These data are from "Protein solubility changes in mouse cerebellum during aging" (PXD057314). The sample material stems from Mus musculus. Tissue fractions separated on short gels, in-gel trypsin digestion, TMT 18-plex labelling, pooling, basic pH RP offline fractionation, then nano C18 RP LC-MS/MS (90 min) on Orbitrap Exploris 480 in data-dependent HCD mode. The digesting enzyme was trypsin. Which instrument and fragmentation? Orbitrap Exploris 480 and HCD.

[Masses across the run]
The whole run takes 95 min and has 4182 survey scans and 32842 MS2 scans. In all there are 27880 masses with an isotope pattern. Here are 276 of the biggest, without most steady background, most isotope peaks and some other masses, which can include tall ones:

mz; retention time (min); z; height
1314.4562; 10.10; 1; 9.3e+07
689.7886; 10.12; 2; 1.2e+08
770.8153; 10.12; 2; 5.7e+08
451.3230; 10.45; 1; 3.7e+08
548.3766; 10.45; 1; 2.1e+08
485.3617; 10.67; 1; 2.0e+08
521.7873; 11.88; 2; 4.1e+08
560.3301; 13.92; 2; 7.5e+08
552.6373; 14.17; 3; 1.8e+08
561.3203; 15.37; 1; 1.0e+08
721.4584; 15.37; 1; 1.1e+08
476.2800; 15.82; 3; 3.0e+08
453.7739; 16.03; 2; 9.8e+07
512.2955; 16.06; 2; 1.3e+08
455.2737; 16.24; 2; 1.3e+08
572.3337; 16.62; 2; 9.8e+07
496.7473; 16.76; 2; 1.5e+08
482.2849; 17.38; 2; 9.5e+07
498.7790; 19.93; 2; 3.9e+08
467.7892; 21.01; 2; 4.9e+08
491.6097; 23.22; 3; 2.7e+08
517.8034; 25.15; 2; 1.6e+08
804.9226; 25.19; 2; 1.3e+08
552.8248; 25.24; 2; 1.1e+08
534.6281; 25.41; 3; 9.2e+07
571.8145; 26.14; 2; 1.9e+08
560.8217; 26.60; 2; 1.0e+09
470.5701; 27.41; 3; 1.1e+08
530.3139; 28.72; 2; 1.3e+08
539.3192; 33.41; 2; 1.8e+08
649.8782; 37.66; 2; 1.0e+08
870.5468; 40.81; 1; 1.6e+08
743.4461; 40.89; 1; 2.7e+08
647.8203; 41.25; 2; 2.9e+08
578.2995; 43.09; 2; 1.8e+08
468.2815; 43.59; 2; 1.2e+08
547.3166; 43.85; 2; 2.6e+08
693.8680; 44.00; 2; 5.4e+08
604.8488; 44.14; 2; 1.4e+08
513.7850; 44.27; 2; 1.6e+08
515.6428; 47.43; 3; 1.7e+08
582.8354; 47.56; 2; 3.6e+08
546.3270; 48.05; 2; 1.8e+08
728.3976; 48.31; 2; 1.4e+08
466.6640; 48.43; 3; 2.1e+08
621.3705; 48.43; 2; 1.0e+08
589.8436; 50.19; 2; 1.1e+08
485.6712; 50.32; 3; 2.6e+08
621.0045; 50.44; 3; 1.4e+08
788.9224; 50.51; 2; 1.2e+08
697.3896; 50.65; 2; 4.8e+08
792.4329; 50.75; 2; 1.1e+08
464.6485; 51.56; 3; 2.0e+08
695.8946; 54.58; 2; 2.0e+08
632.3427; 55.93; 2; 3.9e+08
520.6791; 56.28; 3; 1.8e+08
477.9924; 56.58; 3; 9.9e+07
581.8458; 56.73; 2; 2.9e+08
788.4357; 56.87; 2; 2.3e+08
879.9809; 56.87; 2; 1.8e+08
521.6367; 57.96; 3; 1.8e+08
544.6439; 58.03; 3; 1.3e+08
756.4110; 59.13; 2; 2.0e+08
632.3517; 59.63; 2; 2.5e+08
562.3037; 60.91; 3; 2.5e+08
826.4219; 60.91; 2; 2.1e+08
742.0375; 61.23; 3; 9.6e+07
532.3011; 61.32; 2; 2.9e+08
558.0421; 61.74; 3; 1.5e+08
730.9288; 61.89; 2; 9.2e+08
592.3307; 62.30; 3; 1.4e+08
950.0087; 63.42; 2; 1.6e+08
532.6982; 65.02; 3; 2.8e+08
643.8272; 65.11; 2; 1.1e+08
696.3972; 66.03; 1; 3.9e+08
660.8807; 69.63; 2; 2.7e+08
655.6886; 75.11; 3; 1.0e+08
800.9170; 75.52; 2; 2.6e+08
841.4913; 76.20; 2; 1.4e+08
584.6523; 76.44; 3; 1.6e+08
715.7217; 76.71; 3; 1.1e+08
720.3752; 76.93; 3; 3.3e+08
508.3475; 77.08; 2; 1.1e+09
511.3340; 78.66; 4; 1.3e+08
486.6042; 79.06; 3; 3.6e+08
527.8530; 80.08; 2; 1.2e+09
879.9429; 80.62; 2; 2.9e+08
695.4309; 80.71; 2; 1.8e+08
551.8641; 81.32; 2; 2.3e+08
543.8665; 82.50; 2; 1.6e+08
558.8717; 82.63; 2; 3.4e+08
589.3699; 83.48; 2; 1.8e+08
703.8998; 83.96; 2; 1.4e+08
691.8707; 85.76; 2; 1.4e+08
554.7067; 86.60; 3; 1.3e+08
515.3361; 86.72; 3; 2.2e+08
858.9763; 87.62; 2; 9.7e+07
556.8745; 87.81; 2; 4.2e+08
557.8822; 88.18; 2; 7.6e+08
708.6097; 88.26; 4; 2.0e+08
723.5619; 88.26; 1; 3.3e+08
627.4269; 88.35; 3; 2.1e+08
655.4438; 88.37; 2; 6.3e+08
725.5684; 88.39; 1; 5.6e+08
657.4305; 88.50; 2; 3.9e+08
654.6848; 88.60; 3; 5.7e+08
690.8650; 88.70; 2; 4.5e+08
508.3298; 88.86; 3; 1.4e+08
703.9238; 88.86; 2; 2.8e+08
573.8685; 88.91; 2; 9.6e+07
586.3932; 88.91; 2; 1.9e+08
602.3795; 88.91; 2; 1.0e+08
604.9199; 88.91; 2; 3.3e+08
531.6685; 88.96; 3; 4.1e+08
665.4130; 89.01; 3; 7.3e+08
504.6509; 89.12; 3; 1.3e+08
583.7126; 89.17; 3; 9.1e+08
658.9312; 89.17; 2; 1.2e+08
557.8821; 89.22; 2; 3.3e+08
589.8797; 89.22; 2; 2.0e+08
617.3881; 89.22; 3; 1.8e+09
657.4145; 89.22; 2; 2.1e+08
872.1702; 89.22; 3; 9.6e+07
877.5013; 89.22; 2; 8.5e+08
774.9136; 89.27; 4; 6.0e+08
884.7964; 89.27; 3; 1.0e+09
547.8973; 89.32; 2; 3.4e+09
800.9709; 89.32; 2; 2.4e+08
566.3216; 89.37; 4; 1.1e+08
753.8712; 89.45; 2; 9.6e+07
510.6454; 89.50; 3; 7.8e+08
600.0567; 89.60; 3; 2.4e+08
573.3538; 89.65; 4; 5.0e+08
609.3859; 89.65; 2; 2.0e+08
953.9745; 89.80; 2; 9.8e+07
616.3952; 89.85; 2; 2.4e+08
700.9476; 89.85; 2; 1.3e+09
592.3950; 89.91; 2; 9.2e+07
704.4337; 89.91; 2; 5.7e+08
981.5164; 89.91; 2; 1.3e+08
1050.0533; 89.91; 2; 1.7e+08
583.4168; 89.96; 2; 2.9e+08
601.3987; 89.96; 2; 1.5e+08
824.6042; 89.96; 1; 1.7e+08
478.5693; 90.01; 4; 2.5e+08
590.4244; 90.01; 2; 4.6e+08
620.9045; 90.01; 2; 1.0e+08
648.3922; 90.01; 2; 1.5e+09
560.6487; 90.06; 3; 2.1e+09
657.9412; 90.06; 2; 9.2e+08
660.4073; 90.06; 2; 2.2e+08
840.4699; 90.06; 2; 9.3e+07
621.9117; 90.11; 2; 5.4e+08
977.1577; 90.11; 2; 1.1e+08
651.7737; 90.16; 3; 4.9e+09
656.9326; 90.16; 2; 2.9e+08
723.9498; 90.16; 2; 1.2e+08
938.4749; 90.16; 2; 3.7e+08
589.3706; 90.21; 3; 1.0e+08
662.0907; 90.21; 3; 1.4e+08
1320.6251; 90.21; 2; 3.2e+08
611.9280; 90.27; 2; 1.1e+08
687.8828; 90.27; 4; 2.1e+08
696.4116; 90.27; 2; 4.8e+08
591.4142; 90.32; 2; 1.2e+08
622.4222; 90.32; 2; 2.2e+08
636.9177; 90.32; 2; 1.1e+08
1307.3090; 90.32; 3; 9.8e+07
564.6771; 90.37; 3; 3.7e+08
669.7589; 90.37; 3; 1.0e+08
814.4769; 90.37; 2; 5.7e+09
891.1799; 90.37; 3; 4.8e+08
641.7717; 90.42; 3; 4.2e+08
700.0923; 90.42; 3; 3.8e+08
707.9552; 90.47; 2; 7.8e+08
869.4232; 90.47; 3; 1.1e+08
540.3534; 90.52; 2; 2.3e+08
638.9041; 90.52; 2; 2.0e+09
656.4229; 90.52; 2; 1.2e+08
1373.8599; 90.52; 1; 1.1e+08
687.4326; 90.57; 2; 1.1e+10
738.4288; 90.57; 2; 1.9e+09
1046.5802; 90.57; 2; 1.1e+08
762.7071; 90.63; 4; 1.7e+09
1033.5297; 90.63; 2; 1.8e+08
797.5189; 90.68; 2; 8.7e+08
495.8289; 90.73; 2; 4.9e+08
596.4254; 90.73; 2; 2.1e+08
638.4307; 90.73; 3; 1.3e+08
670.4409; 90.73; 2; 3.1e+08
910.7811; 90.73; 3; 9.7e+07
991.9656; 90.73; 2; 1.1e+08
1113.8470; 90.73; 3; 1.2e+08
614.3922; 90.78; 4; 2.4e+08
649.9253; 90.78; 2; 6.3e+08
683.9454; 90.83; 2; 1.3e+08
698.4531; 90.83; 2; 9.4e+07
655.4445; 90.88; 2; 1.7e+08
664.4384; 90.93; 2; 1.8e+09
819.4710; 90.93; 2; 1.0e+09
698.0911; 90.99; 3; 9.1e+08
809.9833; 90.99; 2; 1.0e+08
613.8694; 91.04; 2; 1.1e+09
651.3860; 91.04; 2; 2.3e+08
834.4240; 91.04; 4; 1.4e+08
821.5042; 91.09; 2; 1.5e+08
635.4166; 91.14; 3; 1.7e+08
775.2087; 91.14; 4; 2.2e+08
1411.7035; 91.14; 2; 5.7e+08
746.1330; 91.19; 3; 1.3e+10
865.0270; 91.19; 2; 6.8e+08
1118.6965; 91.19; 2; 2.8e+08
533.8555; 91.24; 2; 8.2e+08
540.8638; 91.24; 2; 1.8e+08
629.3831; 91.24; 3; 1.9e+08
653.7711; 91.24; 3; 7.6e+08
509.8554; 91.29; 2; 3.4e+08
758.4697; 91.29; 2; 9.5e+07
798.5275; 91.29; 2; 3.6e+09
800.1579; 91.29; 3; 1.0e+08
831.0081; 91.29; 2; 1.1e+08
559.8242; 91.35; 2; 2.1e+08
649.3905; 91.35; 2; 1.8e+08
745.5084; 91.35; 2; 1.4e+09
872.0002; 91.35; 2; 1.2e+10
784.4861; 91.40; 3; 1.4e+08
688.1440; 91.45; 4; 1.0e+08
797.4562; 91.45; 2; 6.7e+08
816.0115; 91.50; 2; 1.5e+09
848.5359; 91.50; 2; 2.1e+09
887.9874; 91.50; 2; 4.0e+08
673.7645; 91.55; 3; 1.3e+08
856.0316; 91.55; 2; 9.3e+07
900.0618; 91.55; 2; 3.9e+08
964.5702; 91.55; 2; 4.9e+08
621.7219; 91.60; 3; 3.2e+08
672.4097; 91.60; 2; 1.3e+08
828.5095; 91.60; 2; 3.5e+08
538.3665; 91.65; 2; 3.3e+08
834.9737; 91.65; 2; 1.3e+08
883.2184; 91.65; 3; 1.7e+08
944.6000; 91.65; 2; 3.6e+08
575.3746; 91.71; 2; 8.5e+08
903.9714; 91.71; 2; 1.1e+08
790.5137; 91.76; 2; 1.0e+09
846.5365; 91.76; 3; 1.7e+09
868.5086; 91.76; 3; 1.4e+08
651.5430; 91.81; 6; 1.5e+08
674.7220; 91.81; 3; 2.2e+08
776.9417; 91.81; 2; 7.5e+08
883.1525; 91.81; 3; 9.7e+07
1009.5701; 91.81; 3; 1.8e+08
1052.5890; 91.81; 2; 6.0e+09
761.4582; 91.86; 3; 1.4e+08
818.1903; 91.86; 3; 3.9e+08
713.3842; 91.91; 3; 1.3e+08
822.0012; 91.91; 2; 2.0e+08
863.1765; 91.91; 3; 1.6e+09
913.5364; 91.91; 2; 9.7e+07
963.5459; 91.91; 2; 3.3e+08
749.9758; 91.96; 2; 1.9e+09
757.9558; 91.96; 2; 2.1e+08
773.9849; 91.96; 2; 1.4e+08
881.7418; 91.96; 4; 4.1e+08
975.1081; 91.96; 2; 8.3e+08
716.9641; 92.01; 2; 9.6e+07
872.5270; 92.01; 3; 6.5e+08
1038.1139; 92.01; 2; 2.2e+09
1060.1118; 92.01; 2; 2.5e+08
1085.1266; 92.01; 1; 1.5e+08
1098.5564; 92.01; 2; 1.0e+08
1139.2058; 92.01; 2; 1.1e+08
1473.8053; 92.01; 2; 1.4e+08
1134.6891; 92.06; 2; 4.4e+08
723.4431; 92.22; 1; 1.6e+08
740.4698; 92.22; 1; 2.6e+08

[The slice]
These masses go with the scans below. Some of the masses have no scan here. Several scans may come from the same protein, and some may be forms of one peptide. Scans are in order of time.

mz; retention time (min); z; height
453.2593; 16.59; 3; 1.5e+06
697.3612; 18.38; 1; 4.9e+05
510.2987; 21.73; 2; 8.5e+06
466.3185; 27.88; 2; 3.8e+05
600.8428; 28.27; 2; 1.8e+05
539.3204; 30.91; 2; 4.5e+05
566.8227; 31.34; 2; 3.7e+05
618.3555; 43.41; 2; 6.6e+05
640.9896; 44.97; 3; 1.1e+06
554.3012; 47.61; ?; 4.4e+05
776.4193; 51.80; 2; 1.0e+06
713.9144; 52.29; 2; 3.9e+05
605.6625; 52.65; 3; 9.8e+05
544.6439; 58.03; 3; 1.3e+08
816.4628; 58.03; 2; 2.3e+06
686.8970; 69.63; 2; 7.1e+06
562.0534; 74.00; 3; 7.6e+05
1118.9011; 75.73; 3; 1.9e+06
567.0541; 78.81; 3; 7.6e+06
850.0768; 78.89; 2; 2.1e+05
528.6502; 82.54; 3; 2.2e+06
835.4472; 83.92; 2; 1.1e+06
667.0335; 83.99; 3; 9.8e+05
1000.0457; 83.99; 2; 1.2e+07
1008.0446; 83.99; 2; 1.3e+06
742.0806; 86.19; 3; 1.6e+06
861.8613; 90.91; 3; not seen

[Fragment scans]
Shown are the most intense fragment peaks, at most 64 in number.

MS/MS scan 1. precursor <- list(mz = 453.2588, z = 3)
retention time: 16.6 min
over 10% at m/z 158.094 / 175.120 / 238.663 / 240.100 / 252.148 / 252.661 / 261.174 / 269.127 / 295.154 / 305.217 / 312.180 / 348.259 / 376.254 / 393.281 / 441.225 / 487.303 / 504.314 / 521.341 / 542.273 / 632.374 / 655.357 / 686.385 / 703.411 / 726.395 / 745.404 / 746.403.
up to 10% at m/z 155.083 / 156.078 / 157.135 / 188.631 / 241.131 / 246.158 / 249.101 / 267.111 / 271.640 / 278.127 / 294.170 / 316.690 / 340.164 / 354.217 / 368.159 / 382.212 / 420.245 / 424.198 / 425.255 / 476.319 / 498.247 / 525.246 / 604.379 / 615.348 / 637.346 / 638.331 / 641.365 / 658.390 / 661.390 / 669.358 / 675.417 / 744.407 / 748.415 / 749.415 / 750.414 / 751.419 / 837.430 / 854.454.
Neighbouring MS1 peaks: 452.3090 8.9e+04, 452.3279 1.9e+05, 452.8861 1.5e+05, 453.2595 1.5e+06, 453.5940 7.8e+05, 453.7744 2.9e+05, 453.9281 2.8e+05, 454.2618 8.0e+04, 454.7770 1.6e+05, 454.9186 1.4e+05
Annotated peaks: 158.094 y(1)-NH3 | 175.120 y(1) | 249.101 int(EH-H2O) | 267.111 int(EH) | 271.640 y(4)^2 | 294.170 y(2)-H2O | 295.154 y(2)-NH3 | 305.217 intact tag | 312.180 y(2) | 348.259 a(1) | 368.159 int(TEH) | 376.254 b(1) | 424.198 y(3)-NH3 | 441.225 y(3) | 476.319 a(2) | 504.314 b(2) | 525.246 y(4)-NH3 | 542.273 y(4) | 604.379 a(3) | 615.348 b(3)-NH3 | 632.374 b(3) | 637.346 y(5)-H2O | 638.331 y(5)-NH3 | 655.357 y(5) | 675.417 a(4) | 686.385 b(4)-NH3 | 703.411 b(4) | 726.395 y(6) | 837.430 y(7)-NH3 | 854.454 y(7)
Sequence: (tmtpro)-AQQAITEHR, probability 99%
Protein: Small ribosomal subunit protein mS26 (Mrps26, Q80ZS3)

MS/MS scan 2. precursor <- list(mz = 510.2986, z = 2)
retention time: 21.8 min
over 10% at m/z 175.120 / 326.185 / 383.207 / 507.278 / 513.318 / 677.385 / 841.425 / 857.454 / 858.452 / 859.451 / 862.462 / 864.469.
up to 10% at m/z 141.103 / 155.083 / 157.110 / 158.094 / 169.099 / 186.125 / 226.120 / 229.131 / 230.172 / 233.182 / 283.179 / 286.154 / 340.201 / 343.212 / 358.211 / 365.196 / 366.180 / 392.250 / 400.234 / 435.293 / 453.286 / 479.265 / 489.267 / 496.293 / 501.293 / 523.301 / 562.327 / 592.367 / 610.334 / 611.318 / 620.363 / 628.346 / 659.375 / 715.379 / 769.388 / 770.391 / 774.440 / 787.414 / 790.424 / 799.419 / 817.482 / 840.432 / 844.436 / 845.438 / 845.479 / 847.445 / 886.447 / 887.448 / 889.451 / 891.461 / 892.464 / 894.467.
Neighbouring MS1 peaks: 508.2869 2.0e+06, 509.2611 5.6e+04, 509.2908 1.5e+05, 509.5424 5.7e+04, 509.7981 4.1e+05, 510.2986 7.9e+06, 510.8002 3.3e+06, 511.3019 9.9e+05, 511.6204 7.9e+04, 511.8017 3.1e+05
Annotated peaks: 141.103 int(PA-CO) | 155.083 int(GP) | 157.110 y(1)-H2O | 158.094 y(1)-NH3 | 169.099 int(PA) | 175.120 y(1) | 226.120 int(GPA) | 229.131 y(2)-NH3 | 326.185 y(3)-NH3 | 343.212 y(3) | 383.207 y(4)-NH3 | 392.250 b(1) | 400.234 y(4) | 489.267 b(2)-H2O | 496.293 y(5)-NH3 | 501.293 precursor-H2O^2 | 507.278 b(2) | 513.318 y(5) | 592.367 a(3) | 610.334 y(6)-H2O | 611.318 y(6)-NH3 | 620.363 b(3) | 628.346 y(6) | 659.375 b(4)-H2O | 677.385 b(4) | 774.440 b(5) | 817.482 a(6) | 845.479 b(6)
Sequence: (tmtpro)-SDIGPAR, probability 99%
Protein: Pre-mRNA-processing factor 6 (Prpf6, Q91YR7)

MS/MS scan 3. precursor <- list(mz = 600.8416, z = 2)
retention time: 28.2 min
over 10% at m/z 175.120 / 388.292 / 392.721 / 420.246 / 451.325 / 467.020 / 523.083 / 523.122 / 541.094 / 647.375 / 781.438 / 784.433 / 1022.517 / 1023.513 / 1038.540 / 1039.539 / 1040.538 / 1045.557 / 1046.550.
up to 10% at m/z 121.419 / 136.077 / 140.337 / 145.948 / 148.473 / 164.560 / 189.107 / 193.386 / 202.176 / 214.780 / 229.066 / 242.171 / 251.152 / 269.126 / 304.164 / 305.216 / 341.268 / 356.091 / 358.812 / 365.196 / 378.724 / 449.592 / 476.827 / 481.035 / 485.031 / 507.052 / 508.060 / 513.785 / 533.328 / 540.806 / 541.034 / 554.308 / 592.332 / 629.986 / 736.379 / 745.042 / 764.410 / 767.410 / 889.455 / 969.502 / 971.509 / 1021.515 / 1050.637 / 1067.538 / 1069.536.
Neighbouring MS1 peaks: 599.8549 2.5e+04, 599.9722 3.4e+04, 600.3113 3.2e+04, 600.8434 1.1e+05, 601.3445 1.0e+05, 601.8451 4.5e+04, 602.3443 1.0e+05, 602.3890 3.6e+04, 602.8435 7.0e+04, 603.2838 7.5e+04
Annotated peaks: 175.120 y(1) | 304.164 y(2) | 305.216 intact tag | 365.196 int(LNH) | 392.721 b(4)^2 | 420.246 b(1) | 513.785 b(6)^2 | 533.328 b(2) | 554.308 y(4) | 592.332 precursor-NH3^2 | 647.375 b(3) | 764.410 y(6)-NH3 | 767.410 b(4)-NH3 | 781.438 y(6) | 784.433 b(4)
Sequence: (tmtpro)-DLNHIER, probability 99%
Protein: Inter-alpha-trypsin inhibitor heavy chain H5 (Itih5, Q8BJD1)

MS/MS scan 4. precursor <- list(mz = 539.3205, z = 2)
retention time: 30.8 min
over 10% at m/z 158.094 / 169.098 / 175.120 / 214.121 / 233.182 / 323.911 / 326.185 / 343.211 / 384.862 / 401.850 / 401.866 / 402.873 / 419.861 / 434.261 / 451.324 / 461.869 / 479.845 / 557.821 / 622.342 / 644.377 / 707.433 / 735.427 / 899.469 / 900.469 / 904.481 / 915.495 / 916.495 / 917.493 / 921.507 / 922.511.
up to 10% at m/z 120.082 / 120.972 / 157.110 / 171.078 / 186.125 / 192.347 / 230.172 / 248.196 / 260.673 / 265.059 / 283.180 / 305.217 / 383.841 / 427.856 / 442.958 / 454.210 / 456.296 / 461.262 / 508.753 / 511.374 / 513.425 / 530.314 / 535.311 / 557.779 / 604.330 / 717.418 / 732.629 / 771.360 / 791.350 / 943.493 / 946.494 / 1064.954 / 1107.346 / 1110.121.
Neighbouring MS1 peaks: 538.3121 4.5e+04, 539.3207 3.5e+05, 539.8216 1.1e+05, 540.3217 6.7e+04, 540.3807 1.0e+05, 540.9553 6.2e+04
Annotated peaks: 157.110 y(1)-H2O | 158.094 y(1)-NH3 | 175.120 y(1) | 305.217 intact tag | 326.185 y(3)-NH3 | 343.211 y(3) | 434.261 b(1) | 456.296 y(4) | 530.314 precursor-H2O^2 | 535.311 b(2) | 604.330 b(3)-H2O | 622.342 b(3) | 644.377 y(6) | 707.433 a(4) | 717.418 b(4)-H2O | 735.427 b(4)
Sequence: (tmtpro)-ETSLPAR, probability 70%
Protein: Kelch-like protein 36 (Klhl36, Q8R124), if the peptide is right

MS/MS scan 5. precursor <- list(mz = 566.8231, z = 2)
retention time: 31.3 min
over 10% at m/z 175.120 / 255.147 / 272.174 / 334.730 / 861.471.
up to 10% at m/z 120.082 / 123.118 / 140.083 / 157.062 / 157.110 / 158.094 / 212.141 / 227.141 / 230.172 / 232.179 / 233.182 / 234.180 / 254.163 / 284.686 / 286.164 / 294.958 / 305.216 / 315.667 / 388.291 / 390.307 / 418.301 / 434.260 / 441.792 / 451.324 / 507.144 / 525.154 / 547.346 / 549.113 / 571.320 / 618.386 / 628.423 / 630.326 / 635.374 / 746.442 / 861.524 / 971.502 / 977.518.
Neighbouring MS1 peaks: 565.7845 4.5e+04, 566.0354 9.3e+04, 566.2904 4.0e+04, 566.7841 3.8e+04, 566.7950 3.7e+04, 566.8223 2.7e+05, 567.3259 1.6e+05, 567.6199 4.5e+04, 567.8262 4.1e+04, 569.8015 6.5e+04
Annotated peaks: 157.110 y(1)-H2O | 158.094 y(1)-NH3 | 175.120 y(1) | 254.163 y(2)-H2O | 255.147 y(2)-NH3 | 272.174 y(2) | 305.216 intact tag | 390.307 a(1) | 418.301 b(1) | 547.346 b(2) | 618.386 b(3) | 746.442 b(4) | 861.471 b(5)
Sequence: (tmtpro)-LEAQDPR, probability 99%
Protein: Polycomb protein SCMH1 (Scmh1, Q8K214)

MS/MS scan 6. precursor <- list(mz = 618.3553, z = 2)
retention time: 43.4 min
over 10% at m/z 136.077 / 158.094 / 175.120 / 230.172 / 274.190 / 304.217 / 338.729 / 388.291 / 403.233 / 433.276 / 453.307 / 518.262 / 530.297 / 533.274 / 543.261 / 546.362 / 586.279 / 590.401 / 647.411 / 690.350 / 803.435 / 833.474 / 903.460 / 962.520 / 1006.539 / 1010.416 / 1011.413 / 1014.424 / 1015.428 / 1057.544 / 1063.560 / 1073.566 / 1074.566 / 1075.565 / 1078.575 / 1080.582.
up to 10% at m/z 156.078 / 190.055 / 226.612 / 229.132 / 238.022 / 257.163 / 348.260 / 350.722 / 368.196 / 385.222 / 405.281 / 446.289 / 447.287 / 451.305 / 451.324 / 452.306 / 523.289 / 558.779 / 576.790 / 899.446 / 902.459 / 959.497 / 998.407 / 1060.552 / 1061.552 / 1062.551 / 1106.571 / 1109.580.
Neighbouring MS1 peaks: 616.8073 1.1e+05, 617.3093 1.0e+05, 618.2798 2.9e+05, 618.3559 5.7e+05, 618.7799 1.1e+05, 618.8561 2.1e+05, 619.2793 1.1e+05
Annotated peaks: 158.094 y(1)-NH3 | 175.120 y(1) | 257.163 y(2)-NH3 | 274.190 y(2) | 385.222 y(3)-H2O | 403.233 y(3) | 405.281 a(1) | 433.276 b(1) | 518.262 y(4) | 546.362 b(2) | 647.411 b(3) | 690.350 y(6) | 803.435 y(7) | 833.474 b(5) | 962.520 b(6)
Sequence: (tmtpro)-QLTADEVR, probability 99%
Protein: Ubiquitin thioesterase Zranb1 (Zranb1, Q7M760)

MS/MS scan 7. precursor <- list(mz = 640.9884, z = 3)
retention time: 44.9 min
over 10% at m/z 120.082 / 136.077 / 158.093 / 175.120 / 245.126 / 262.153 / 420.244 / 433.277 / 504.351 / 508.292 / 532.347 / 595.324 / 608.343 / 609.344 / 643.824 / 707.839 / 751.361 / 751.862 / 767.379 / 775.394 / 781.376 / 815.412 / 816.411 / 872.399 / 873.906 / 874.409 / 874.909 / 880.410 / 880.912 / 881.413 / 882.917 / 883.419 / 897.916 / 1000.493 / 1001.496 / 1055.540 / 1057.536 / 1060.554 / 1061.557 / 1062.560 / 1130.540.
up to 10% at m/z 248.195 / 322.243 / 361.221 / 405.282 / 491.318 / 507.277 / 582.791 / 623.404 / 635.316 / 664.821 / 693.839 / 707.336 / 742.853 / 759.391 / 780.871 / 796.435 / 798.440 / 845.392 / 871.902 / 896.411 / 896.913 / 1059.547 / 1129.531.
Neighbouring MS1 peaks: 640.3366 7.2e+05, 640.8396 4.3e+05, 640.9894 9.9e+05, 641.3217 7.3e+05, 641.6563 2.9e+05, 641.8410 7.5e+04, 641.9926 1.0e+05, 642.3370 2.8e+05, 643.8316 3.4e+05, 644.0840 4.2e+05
Annotated peaks: 120.082 Imm-F | 136.077 Imm-Y | 158.093 y(1)-NH3 | 175.120 y(1) | 245.126 y(2)-NH3 | 262.153 y(2) | 361.221 y(3) | 420.244 b(1) | 507.277 b(2) | 508.292 y(4) | 595.324 y(5) | 635.316 precursor-NH3^3 | 707.336 b(10)^2 | 707.839 y(12)^2 | 742.853 y(13)-NH3^2 | 751.361 y(13)^2 | 775.394 b(4)-NH3 | 780.871 b(11)^2 | 815.412 y(7) | 1000.493 y(9) | 1001.496 y(9) M+1 | 1129.531 y(10)
Sequence: (tmtpro)-DSEREGQGYSFVSR, probability 99%
Protein: MAGUK p55 subfamily member 2 (Mpp2, Q9WV34)

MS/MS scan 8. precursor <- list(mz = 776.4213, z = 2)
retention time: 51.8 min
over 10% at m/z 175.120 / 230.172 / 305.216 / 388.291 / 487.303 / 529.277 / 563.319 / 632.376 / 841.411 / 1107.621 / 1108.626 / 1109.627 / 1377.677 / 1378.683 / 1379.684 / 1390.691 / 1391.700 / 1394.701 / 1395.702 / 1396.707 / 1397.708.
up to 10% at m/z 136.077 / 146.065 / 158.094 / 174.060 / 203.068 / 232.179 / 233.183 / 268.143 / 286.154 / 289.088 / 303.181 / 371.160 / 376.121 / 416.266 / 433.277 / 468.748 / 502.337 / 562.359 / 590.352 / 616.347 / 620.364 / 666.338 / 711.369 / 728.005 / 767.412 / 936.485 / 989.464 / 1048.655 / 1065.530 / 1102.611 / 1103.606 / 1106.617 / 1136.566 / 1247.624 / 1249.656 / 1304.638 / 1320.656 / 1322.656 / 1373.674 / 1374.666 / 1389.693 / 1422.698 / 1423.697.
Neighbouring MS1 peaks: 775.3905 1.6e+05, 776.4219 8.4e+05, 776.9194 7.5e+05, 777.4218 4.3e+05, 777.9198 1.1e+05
Annotated peaks: 146.065 a(1) | 158.094 y(1)-NH3 | 174.060 b(1) | 175.120 y(1) | 286.154 y(2)-NH3 | 289.088 b(2) | 303.181 y(2) | 305.216 intact tag | 376.121 b(3) | 416.266 y(3) | 468.748 b(5)^2 | 487.303 y(4) | 616.347 y(5) | 632.376 y(8)^2 | 767.412 precursor-H2O^2 | 936.485 b(5) | 1048.655 y(6) | 1065.530 b(6) | 1136.566 b(7) | 1249.656 b(8)
Sequence: (ac)-MDSQK(tmtpro)EALQR, probability 90%
Protein: FSD1-like protein (Fsd1l, Q8BYN5)

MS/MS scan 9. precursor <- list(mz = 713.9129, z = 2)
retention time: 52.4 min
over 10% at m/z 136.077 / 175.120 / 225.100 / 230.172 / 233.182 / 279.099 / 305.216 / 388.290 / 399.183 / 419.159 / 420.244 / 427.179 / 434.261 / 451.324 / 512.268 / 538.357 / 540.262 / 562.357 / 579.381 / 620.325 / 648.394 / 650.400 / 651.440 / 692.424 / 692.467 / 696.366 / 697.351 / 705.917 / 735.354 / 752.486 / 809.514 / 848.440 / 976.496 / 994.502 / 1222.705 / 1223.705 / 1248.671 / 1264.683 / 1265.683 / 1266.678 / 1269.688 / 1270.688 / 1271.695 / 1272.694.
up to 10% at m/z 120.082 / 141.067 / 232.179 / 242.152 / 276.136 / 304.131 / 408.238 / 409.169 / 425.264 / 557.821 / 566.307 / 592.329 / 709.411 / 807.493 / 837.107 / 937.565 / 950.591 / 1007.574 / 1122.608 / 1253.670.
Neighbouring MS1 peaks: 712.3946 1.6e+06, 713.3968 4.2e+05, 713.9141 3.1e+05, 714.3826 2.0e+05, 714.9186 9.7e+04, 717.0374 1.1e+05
Annotated peaks: 305.216 intact tag | 420.244 b(1) | 451.324 y(1) | 562.357 y(2)-NH3 | 579.381 y(2) | 592.329 a(3) | 620.325 b(3) | 692.467 y(3) | 735.354 b(4) | 807.493 y(4) | 848.440 b(5) | 976.496 b(6) | 1007.574 y(6)
Sequence: (tmtpro)-DAEDLQK(tmtpro), probability 98%
Protein: Apolipoprotein E (Apoe, P08226)

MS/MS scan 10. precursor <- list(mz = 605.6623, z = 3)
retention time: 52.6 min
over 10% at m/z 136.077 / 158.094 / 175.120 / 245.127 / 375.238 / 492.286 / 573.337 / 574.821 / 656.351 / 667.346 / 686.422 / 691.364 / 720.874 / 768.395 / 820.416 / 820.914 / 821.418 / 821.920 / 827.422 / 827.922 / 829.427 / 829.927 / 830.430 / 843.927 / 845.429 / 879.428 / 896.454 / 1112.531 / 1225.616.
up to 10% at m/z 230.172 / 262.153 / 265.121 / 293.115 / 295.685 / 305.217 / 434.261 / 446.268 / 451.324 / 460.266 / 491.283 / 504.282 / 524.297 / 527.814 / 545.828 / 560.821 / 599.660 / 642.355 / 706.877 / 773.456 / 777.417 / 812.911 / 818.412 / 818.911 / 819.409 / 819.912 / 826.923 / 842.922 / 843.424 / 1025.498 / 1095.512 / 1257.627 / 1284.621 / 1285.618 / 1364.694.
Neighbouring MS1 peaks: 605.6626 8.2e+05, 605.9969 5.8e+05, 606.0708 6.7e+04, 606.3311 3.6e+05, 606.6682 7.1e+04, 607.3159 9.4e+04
Annotated peaks: 158.094 y(1)-NH3 | 175.120 y(1) | 245.127 y(2)-NH3 | 262.153 y(2) | 305.217 intact tag | 375.238 y(3) | 524.297 y(8)^2 | 574.821 y(9)^2 | 599.660 precursor-H2O^3 | 667.346 b(3) | 720.874 b(9)^2 | 768.395 b(4) | 777.417 b(10)^2
Sequence: (tmtpro)-M(ox)SQTHFQLFISR, probability 90%
Protein: Chloride intracellular channel 6 (Clic6, E0CY42)

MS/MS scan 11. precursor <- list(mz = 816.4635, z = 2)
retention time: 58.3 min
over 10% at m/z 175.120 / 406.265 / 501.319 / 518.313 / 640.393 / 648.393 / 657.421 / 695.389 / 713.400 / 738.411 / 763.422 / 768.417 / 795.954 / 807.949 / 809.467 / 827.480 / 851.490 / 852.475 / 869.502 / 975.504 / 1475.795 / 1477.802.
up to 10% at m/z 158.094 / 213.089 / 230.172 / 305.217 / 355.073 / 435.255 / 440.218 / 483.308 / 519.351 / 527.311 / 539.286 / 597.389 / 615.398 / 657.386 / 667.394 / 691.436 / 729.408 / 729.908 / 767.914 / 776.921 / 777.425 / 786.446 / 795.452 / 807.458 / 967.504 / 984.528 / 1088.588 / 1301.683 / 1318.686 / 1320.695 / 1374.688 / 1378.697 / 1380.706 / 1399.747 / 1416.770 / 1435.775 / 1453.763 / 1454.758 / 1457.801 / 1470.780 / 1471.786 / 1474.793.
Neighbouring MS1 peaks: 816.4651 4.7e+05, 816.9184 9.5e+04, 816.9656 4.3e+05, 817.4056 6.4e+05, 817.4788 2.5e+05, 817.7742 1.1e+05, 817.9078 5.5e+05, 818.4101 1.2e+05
Annotated peaks: 158.094 y(1)-NH3 | 175.120 y(1) | 213.089 int(DP) | 305.217 intact tag | 406.265 b(1) | 435.255 y(7)^2 | 440.218 int(PDLN) | 483.308 int(LNVR) | 519.351 b(2) | 527.311 y(4)-NH3 | 539.286 int(PDLNV) | 640.393 y(5)-NH3 | 648.393 b(3) | 657.421 y(5) | 695.389 int(PDLNVR) | 729.408 b(10)^2 | 763.422 b(4) | 807.458 precursor-H2O^2 | 807.949 precursor-NH3^2 | 851.490 y(7)-H2O | 852.475 y(7)-NH3 | 869.502 y(7) | 967.504 y(8)-NH3 | 975.504 b(6) | 984.528 y(8) | 1088.588 b(7) | 1457.801 b(10)
Sequence: (tmtpro)-TLEDPDLNVRR, probability 99%
Protein: Cullin-associated NEDD8-dissociated protein 1 (Cand1, Q6ZQ38)

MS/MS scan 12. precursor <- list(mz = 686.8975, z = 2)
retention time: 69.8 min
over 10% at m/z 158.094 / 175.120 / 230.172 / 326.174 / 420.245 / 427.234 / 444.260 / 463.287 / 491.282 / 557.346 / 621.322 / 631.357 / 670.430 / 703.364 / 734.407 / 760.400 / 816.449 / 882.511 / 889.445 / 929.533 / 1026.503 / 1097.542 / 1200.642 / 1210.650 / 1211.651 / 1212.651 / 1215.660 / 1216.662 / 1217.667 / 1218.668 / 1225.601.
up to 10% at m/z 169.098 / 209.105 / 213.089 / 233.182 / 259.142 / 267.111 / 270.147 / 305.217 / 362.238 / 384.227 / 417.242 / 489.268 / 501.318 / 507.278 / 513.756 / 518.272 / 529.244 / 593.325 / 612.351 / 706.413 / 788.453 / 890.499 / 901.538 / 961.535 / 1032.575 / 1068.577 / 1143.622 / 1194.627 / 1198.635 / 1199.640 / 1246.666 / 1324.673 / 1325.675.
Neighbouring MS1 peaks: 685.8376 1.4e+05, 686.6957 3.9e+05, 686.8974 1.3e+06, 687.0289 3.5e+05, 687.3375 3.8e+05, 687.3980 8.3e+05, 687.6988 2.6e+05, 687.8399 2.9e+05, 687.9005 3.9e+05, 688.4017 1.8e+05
Annotated peaks: 158.094 y(1)-NH3 | 175.120 y(1) | 259.142 y(2)-NH3 | 270.147 int(PAT) | 305.217 intact tag | 326.174 int(PDI) | 362.238 b(1) | 384.227 y(7)-H2O^2 | 427.234 y(4)-NH3 | 444.260 y(4) | 463.287 a(2) | 491.282 b(2) | 557.346 y(5) | 670.430 y(6) | 703.364 b(4) | 788.453 a(5) | 816.449 b(5) | 882.511 y(8) | 901.538 a(6) | 929.533 b(6)
Sequence: (tmtpro)-GEPDIIPATR, probability 99%
Protein: Katanin p80 WD40 repeat-containing subunit B1 (Katnb1, Q8BG40)

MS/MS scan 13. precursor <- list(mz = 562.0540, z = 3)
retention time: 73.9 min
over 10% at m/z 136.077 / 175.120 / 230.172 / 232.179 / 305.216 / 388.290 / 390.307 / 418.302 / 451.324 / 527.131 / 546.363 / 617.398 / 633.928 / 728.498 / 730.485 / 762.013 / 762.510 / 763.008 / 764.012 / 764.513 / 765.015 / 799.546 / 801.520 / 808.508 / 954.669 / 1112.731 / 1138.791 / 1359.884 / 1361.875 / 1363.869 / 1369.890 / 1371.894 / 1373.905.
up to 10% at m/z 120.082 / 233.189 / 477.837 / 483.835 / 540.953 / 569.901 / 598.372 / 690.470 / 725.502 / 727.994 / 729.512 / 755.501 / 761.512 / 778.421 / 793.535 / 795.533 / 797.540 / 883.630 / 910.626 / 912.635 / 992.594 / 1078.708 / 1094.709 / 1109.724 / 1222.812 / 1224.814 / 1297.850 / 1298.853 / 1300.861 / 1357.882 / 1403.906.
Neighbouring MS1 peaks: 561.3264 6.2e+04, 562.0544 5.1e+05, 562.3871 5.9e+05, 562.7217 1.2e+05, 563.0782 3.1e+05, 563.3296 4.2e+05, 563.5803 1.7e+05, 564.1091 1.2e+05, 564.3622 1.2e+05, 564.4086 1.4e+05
Annotated peaks: 305.216 intact tag | 390.307 a(1) | 418.302 b(1) | 451.324 y(1) | 477.837 y(3)^2 | 546.363 b(2) | 569.901 y(5)^2 | 617.398 b(3) | 633.928 y(6)^2 | 730.485 b(4) | 801.520 b(5) | 883.630 y(2) | 954.669 y(3) | 1138.791 y(5)
Sequence: (tmtpro)-IQAIAK(tmtpro)K(tmtpro), probability 99%
Protein: D-beta-hydroxybutyrate dehydrogenase, mitochondrial (Bdh1, Q80XN0)

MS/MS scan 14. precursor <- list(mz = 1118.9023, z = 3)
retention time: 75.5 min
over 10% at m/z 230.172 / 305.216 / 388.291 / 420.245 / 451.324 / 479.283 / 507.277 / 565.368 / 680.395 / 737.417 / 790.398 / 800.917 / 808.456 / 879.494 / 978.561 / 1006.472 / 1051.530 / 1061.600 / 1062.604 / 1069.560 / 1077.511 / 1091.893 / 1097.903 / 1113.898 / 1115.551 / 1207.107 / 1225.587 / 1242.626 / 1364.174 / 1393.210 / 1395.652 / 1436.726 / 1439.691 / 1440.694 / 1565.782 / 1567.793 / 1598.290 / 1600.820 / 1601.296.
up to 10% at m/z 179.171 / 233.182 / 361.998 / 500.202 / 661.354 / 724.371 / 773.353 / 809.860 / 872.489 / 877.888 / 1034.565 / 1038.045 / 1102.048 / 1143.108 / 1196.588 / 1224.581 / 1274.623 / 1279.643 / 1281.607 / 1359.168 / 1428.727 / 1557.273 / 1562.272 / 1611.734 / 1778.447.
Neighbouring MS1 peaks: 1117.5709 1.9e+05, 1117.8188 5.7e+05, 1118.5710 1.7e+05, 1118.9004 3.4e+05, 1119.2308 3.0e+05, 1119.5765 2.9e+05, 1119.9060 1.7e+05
Annotated peaks: 305.216 intact tag | 420.245 b(1) | 451.324 y(1) | 479.283 a(2) | 500.202 int(PGETD) | 507.277 b(2) | 565.368 y(2) | 661.354 b(4) | 680.395 y(3) | 737.417 y(4) | 790.398 b(5) | 808.456 y(5) | 872.489 y(11)^2 | 879.494 y(6) | 978.561 y(7) | 1006.472 b(7) | 1061.600 y(8)-CH4SO | 1077.511 b(8) | 1115.551 b(16)^2 | 1196.588 a(9) | 1224.581 b(9) | 1281.607 b(10) | 1395.652 b(11) | 1611.734 b(13)
Sequence: (tmtpro)-DSPGETDAFGNSEGK(tmtpro)EM(ox)VAAGDNK(tmtpro), probability 99%
Protein: Glutaminase kidney isoform, mitochondrial (Gls, D3Z7P3)

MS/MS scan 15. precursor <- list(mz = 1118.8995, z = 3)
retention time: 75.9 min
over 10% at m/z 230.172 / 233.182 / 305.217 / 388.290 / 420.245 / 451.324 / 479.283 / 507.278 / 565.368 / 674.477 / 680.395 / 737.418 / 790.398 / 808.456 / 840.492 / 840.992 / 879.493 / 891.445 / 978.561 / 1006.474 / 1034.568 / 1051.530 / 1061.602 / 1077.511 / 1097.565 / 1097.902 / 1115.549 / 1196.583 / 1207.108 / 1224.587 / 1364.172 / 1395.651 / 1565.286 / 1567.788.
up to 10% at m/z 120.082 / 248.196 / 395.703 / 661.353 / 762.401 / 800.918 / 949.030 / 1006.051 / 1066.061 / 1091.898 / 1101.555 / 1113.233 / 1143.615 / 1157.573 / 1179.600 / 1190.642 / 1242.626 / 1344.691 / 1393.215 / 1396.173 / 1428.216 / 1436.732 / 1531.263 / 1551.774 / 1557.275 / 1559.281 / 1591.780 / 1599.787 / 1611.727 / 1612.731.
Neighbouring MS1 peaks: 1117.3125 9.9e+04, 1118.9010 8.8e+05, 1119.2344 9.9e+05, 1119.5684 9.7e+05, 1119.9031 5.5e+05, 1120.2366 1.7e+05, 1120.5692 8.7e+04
Same precursor as scan 14 and at about the same time. Recurring here: that scan's b(16)^2, y(1), y(2), y(3), y(4), y(5), y(6) and y(7).
Annotated peaks: 120.082 Imm-F | 305.217 intact tag | 420.245 b(1) | 451.324 y(1) | 479.283 a(2) | 507.278 b(2) | 565.368 y(2) | 661.353 b(4) | 680.395 y(3) | 737.418 y(4) | 762.401 a(5) | 790.398 b(5) | 808.456 y(5) | 879.493 y(6) | 891.445 b(6) | 978.561 y(7) | 1006.474 b(7) | 1061.602 y(8)-CH4SO | 1066.061 y(15)^2 | 1077.511 b(8) | 1097.565 precursor-CH4SO^3 | 1097.902 precursor-CH4SO^3 M+1 | 1113.233 precursor-NH3^3 | 1115.549 b(16)^2 | 1190.642 y(9)-CH4SO | 1196.583 a(9) | 1224.587 b(9) | 1395.651 b(11) | 1611.727 b(13) | 1612.731 b(13) M+1
Sequence: (tmtpro)-DSPGETDAFGNSEGK(tmtpro)EM(ox)VAAGDNK(tmtpro), probability 99%
Protein: Glutaminase kidney isoform, mitochondrial (Gls, D3Z7P3)

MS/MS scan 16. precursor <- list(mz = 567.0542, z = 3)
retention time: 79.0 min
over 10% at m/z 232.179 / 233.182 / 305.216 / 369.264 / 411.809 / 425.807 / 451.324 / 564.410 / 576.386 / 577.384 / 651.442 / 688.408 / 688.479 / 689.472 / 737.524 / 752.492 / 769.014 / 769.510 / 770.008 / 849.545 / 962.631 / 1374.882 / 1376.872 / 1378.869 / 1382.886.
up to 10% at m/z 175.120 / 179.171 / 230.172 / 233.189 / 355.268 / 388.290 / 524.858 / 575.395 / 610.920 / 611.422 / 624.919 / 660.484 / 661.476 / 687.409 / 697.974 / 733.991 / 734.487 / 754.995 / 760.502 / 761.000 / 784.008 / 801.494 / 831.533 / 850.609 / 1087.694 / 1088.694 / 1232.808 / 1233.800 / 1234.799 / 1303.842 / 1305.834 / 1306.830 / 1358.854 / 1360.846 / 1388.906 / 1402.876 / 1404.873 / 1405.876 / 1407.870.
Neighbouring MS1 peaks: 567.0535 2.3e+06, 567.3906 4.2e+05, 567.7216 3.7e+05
Annotated peaks: 305.216 intact tag | 369.264 b(1)^2 | 425.807 b(2)^2 | 451.324 y(1) | 524.858 b(4)^2 | 564.410 y(2) | 624.919 b(6)^2 | 651.442 y(3) | 734.487 y(4)-H2O | 737.524 b(1) | 752.492 y(4) | 831.533 y(5)-H2O | 849.545 y(5) | 850.609 b(2) | 962.631 y(6)
Sequence: (tmtpro)-K(tmtpro)LPTSLK(tmtpro), probability 99%
Protein: Tyrosine-protein kinase BAZ1B (Baz1b, Q9Z277)

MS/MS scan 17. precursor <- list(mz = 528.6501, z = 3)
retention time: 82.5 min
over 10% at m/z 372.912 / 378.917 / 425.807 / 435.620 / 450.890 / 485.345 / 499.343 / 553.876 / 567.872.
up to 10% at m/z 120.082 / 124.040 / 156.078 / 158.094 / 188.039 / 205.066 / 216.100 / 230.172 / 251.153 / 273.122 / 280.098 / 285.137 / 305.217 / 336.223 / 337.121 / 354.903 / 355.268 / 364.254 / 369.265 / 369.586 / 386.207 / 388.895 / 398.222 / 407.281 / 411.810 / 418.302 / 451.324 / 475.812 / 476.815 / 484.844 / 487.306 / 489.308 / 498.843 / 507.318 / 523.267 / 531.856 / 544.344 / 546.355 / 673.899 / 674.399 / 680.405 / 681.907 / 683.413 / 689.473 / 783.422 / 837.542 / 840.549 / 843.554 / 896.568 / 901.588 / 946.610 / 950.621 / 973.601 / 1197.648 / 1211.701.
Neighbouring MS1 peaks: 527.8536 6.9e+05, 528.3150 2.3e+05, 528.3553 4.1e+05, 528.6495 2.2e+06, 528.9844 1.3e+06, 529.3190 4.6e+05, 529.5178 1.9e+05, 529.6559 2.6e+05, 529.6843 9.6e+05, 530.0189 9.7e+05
Annotated peaks: 120.082 Imm-F | 216.100 y(2)-CH4SO | 273.122 y(3)-CH4SO | 280.098 y(2) | 305.217 intact tag | 337.121 y(3) | 369.265 b(1)^2 | 386.207 y(4)-CH4SO | 398.222 int(LFH) | 425.807 b(2)^2 | 499.343 b(3)^2 | 507.318 precursor-CH4SO^3 | 523.267 y(5)-CH4SO | 567.872 b(4)^2 | 783.422 y(7)-CH4SO
Sequence: (tmtpro)-K(tmtpro)LFHLGM(ox)N, probability 99%
Protein: Sulfide:quinone oxidoreductase, mitochondrial (Sqor, Q9R112)

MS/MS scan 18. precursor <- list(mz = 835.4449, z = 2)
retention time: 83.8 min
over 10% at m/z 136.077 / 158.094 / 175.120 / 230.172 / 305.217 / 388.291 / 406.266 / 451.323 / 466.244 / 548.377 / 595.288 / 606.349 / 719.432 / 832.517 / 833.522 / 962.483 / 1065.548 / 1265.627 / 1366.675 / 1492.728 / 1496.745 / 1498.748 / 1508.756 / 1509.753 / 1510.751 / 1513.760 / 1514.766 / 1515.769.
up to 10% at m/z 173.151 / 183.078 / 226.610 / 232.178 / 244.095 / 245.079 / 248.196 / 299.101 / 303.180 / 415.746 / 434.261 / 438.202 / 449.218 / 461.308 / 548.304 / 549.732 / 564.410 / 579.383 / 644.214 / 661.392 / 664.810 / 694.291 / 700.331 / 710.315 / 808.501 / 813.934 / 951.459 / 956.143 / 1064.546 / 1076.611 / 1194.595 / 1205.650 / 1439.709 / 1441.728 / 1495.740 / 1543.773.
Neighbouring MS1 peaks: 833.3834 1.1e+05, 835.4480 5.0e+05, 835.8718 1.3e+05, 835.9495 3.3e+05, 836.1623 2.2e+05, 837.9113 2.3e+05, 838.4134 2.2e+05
Annotated peaks: 136.077 Imm-Y | 158.094 y(1)-NH3 | 175.120 y(1) | 303.180 y(3) | 305.217 intact tag | 406.266 b(1) | 449.218 y(4)-NH3 | 466.244 y(4) | 595.288 y(5) | 606.349 b(3) | 710.315 y(6) | 719.432 b(4) | 832.517 b(5) | 951.459 y(8) | 1064.546 y(9)
Sequence: (tmtpro)-TAELLQDEYAGR, probability 99%
Protein: Protein misato homolog 1 (Msto1, Q2YDW2)

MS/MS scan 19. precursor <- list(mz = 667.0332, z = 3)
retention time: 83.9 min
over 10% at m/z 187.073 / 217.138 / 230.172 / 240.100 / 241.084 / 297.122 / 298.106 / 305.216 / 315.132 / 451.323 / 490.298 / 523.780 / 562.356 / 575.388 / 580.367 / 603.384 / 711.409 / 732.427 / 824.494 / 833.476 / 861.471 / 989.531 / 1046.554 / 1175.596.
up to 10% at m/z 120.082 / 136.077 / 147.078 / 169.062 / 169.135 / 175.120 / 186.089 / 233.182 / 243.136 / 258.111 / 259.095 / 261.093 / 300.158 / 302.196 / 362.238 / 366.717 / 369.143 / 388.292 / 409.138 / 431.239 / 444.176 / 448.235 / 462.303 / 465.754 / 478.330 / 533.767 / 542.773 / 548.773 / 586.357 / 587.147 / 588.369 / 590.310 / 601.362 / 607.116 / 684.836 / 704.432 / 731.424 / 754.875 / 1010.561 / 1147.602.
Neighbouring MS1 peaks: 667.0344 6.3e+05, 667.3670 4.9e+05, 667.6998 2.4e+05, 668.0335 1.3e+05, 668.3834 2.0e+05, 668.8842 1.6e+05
Annotated peaks: 169.062 int(GE-H2O) | 186.089 int(QG) | 187.073 int(GE) | 240.100 int(EQ-H2O) | 241.084 int(EE-H2O) | 243.136 int(IE) | 258.111 int(EQ) | 259.095 int(EE) | 261.093 int(ME) | 297.122 int(EQG-H2O) | 300.158 int(GEL) | 305.216 intact tag | 315.132 int(EQG) | 362.238 b(1) | 444.176 int(EEQG) | 451.323 y(1) | 462.303 a(2) | 490.298 b(2) | 562.356 y(2)-H2O | 575.388 a(3) | 580.367 y(2) | 586.357 b(3)-NH3 | 603.384 b(3) | 704.432 a(4) | 711.409 y(3) | 732.427 b(4) | 824.494 y(4) | 833.476 a(5) | 861.471 b(5) | 989.531 b(6) | 1010.561 y(6) | 1046.554 b(7) | 1147.602 a(8) | 1175.596 b(8)
Sequence: (tmtpro)-GQIEEQGELMEK(tmtpro), probability 99%
Protein: Pre-mRNA-processing factor 6 (Prpf6, Q91YR7)

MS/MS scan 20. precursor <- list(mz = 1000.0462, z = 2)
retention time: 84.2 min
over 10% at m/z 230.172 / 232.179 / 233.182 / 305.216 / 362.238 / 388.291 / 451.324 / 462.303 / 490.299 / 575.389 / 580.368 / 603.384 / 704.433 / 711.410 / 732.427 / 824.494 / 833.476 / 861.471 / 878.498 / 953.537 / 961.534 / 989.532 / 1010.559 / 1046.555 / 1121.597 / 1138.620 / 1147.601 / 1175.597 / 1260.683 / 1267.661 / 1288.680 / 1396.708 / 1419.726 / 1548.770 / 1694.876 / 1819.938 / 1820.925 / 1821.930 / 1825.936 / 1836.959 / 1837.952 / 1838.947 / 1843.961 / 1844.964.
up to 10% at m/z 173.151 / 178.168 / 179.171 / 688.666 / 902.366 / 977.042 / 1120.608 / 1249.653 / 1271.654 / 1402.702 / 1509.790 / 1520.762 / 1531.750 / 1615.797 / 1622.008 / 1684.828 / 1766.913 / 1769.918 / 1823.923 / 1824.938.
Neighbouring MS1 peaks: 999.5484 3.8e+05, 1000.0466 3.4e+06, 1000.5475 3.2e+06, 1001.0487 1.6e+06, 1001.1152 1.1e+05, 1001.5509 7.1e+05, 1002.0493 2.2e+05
The same neutral mass as scan 19, at another charge and at about the same time. Shared peaks include scan 19's b(6), b(7), b(8), y(1), y(2), y(3), y(4) and y(6).
Annotated peaks: 305.216 intact tag | 362.238 b(1) | 451.324 y(1) | 462.303 a(2) | 490.299 b(2) | 575.389 a(3) | 580.368 y(2) | 603.384 b(3) | 704.433 a(4) | 711.410 y(3) | 732.427 b(4) | 824.494 y(4) | 833.476 a(5) | 861.471 b(5) | 953.537 y(5) | 961.534 a(6) | 989.532 b(6) | 1010.559 y(6) | 1046.555 b(7) | 1120.608 y(7)-H2O | 1121.597 y(7)-NH3 | 1138.620 y(7) | 1147.601 a(8) | 1175.597 b(8) | 1249.653 y(8)-H2O | 1260.683 a(9) | 1267.661 y(8) | 1271.654 b(9)-NH3 | 1288.680 b(9) | 1396.708 y(9) | 1402.702 b(10)-NH3 | 1419.726 b(10) | 1509.790 y(10) | 1520.762 a(11) | 1531.750 b(11)-NH3 | 1548.770 b(11)
Sequence: (tmtpro)-GQIEEQGELMEK(tmtpro), probability 99%
Protein: Pre-mRNA-processing factor 6 (Prpf6, Q91YR7)

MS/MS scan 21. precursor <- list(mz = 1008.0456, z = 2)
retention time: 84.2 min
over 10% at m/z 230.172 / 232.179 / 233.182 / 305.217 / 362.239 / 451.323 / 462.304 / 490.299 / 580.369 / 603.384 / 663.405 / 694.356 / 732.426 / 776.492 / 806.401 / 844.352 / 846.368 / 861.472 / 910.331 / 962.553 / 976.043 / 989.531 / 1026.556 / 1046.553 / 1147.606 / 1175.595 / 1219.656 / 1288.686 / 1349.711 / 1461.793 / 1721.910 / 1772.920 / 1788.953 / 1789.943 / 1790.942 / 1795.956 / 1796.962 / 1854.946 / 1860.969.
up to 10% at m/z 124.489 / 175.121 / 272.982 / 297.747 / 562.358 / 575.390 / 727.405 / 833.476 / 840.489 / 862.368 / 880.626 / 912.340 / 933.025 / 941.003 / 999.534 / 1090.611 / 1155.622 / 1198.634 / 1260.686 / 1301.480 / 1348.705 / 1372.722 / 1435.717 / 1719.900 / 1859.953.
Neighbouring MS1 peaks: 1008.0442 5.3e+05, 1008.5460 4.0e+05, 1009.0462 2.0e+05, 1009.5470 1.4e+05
Compared with scan 20, this peptide measures about 16.00 Da heavier. The peaks in common include that scan's b(4), b(5), b(6), b(7), b(8), b(9), y(1) and y(2). Moved by the same mass: that scan's b(10) to 1435.717, y(3) to 727.405, y(4) to 840.489, y(6) to 1026.556.
Annotated peaks: 305.217 intact tag | 362.239 b(1) | 451.323 y(1) | 462.304 a(2) | 490.299 b(2) | 562.358 y(2)-H2O | 575.390 a(3) | 580.369 y(2) | 603.384 b(3) | 663.405 y(3)-CH4SO | 727.405 y(3) | 732.426 b(4) | 776.492 y(4)-CH4SO | 833.476 a(5) | 840.489 y(4) | 861.472 b(5) | 962.553 y(6)-CH4SO | 976.043 precursor-CH4SO^2 | 989.531 b(6) | 999.534 precursor-NH3^2 | 1026.556 y(6) | 1046.553 b(7) | 1090.611 y(7)-CH4SO | 1147.606 a(8) | 1175.595 b(8) | 1219.656 y(8)-CH4SO | 1260.686 a(9) | 1288.686 b(9) | 1348.705 y(9)-CH4SO | 1349.711 y(9)-CH4SO M+1 | 1435.717 b(10) | 1461.793 y(10)-CH4SO
Sequence: (tmtpro)-GQIEEQGELM(ox)EK(tmtpro), probability 99%
Protein: Pre-mRNA-processing factor 6 (Prpf6, Q91YR7)

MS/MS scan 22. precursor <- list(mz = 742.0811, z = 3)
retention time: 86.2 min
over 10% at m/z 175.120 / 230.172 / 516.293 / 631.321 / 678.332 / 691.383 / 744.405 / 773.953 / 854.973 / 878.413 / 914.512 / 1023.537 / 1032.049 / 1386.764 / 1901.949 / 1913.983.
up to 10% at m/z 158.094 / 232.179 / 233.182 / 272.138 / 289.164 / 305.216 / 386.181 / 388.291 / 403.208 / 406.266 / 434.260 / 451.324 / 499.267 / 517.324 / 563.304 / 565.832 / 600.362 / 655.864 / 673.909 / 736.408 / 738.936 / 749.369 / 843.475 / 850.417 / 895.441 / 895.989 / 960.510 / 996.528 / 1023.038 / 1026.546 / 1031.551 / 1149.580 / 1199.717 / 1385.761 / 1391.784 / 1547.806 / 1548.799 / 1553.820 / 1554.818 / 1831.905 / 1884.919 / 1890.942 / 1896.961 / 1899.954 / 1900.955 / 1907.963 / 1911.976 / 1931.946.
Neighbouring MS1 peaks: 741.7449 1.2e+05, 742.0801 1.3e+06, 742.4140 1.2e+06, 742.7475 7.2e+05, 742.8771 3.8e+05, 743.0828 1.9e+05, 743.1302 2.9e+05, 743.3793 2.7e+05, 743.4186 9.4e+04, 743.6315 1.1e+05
Annotated peaks: 158.094 y(1)-NH3 | 175.120 y(1) | 272.138 y(2)-NH3 | 289.164 y(2) | 305.216 intact tag | 386.181 y(3)-NH3 | 403.208 y(3) | 406.266 a(1) | 434.260 b(1) | 499.267 y(4)-NH3 | 516.293 y(4) | 563.304 b(2) | 631.321 y(5) | 655.864 b(6)^2 | 673.909 y(9)^2 | 678.332 b(3) | 691.383 b(7)^2 | 736.408 precursor-NH3^3 | 744.405 y(6) | 749.369 b(4) | 773.953 y(11)^2 | 843.475 y(7) | 850.417 a(5) | 854.973 b(10)^2 | 878.413 b(5) | 895.989 y(13)^2 | 914.512 y(8)
Sequence: (tmtpro)-EEDAEK(tmtpro)AVIDLNNR, probability 99%
Protein: Splicing factor U2AF 35 kDa subunit (U2af1, Q9D883)

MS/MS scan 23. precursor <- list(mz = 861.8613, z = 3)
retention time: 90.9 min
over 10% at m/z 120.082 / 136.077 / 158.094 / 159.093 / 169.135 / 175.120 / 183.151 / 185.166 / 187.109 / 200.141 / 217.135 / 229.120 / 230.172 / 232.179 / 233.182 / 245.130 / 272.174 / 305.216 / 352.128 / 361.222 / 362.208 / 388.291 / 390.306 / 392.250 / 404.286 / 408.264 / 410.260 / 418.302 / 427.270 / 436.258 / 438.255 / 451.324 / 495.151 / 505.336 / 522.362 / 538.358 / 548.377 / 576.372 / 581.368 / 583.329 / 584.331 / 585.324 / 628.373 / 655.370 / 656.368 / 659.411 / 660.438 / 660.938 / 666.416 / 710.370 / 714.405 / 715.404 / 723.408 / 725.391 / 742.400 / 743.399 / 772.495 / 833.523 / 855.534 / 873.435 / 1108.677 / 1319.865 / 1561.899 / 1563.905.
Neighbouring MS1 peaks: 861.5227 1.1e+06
Annotated peaks: 120.082 Imm-F | 305.216 intact tag | 390.306 a(1) | 418.302 b(1) | 451.324 y(1) | 505.336 b(2) | 548.377 y(2) | 576.372 b(3) | 659.411 b(4)-CH4SO | 660.438 y(6)^2 | 660.938 y(6)^2 M+1 | 723.408 b(4) | 772.495 int(PELK(tmtpro)) | 855.534 b(6)-CH4SO | 1319.865 y(6)
Sequence: (tmtpro)-LSAM(ox)PVPFTPELK(tmtpro)PK(tmtpro), probability 99%
Protein: High mobility group nucleosome-binding domain-containing protein 5 (Hmgn5, Q9JL35)

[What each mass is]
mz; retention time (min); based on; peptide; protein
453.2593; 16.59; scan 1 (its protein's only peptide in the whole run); (tmtpro)-AQQAITEHR; Mrps26 (rests on one peptide)
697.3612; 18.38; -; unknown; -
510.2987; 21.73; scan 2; (tmtpro)-SDIGPAR; Prpf6
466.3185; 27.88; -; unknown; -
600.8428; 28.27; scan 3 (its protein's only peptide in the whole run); (tmtpro)-DLNHIER; Itih5 (rests on one peptide)
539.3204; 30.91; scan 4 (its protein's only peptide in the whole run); (tmtpro)-ETSLPAR (uncertain); Klhl36, if the peptide is right (rests on one peptide)
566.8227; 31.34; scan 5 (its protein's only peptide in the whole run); (tmtpro)-LEAQDPR; Scmh1 (rests on one peptide)
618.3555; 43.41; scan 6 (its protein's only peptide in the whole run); (tmtpro)-QLTADEVR; Zranb1 (rests on one peptide)
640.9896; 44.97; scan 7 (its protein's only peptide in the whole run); (tmtpro)-DSEREGQGYSFVSR; Mpp2 (rests on one peptide)
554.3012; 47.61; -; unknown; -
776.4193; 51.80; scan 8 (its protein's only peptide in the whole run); (ac)-MDSQK(tmtpro)EALQR; Fsd1l (rests on one peptide)
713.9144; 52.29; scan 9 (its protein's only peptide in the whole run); (tmtpro)-DAEDLQK(tmtpro); Apoe (rests on one peptide)
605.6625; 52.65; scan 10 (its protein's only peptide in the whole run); (tmtpro)-M(ox)SQTHFQLFISR; Clic6 (rests on one peptide)
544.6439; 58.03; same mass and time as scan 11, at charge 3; (tmtpro)-TLEDPDLNVRR; Cand1
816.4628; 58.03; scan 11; (tmtpro)-TLEDPDLNVRR; Cand1
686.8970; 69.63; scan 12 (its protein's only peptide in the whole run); (tmtpro)-GEPDIIPATR; Katnb1 (rests on one peptide)
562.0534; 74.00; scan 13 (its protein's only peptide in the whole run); (tmtpro)-IQAIAK(tmtpro)K(tmtpro); Bdh1 (rests on one peptide)
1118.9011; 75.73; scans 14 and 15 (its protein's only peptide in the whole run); (tmtpro)-DSPGETDAFGNSEGK(tmtpro)EM(ox)VAAGDNK(tmtpro); Gls (rests on one peptide)
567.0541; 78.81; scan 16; (tmtpro)-K(tmtpro)LPTSLK(tmtpro); Baz1b
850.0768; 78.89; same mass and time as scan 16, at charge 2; (tmtpro)-K(tmtpro)LPTSLK(tmtpro); Baz1b
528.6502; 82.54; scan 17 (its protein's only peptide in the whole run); (tmtpro)-K(tmtpro)LFHLGM(ox)N; Sqor (rests on one peptide)
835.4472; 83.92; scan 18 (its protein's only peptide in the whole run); (tmtpro)-TAELLQDEYAGR; Msto1 (rests on one peptide)
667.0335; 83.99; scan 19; (tmtpro)-GQIEEQGELMEK(tmtpro); Prpf6
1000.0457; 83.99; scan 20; (tmtpro)-GQIEEQGELMEK(tmtpro); Prpf6
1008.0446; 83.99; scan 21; (tmtpro)-GQIEEQGELM(ox)EK(tmtpro); Prpf6
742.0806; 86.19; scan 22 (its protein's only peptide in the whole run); (tmtpro)-EEDAEK(tmtpro)AVIDLNNR; U2af1 (rests on one peptide)
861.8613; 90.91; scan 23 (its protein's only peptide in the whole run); (tmtpro)-LSAM(ox)PVPFTPELK(tmtpro)PK(tmtpro); Hmgn5 (rests on one peptide)

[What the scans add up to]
- Scans 2, 19, 20 and 21: 2 peptides of Pre-mRNA-processing factor 6 (Prpf6, Q91YR7). These scans cover residues 32-38 and 716-727 of its 941 residues.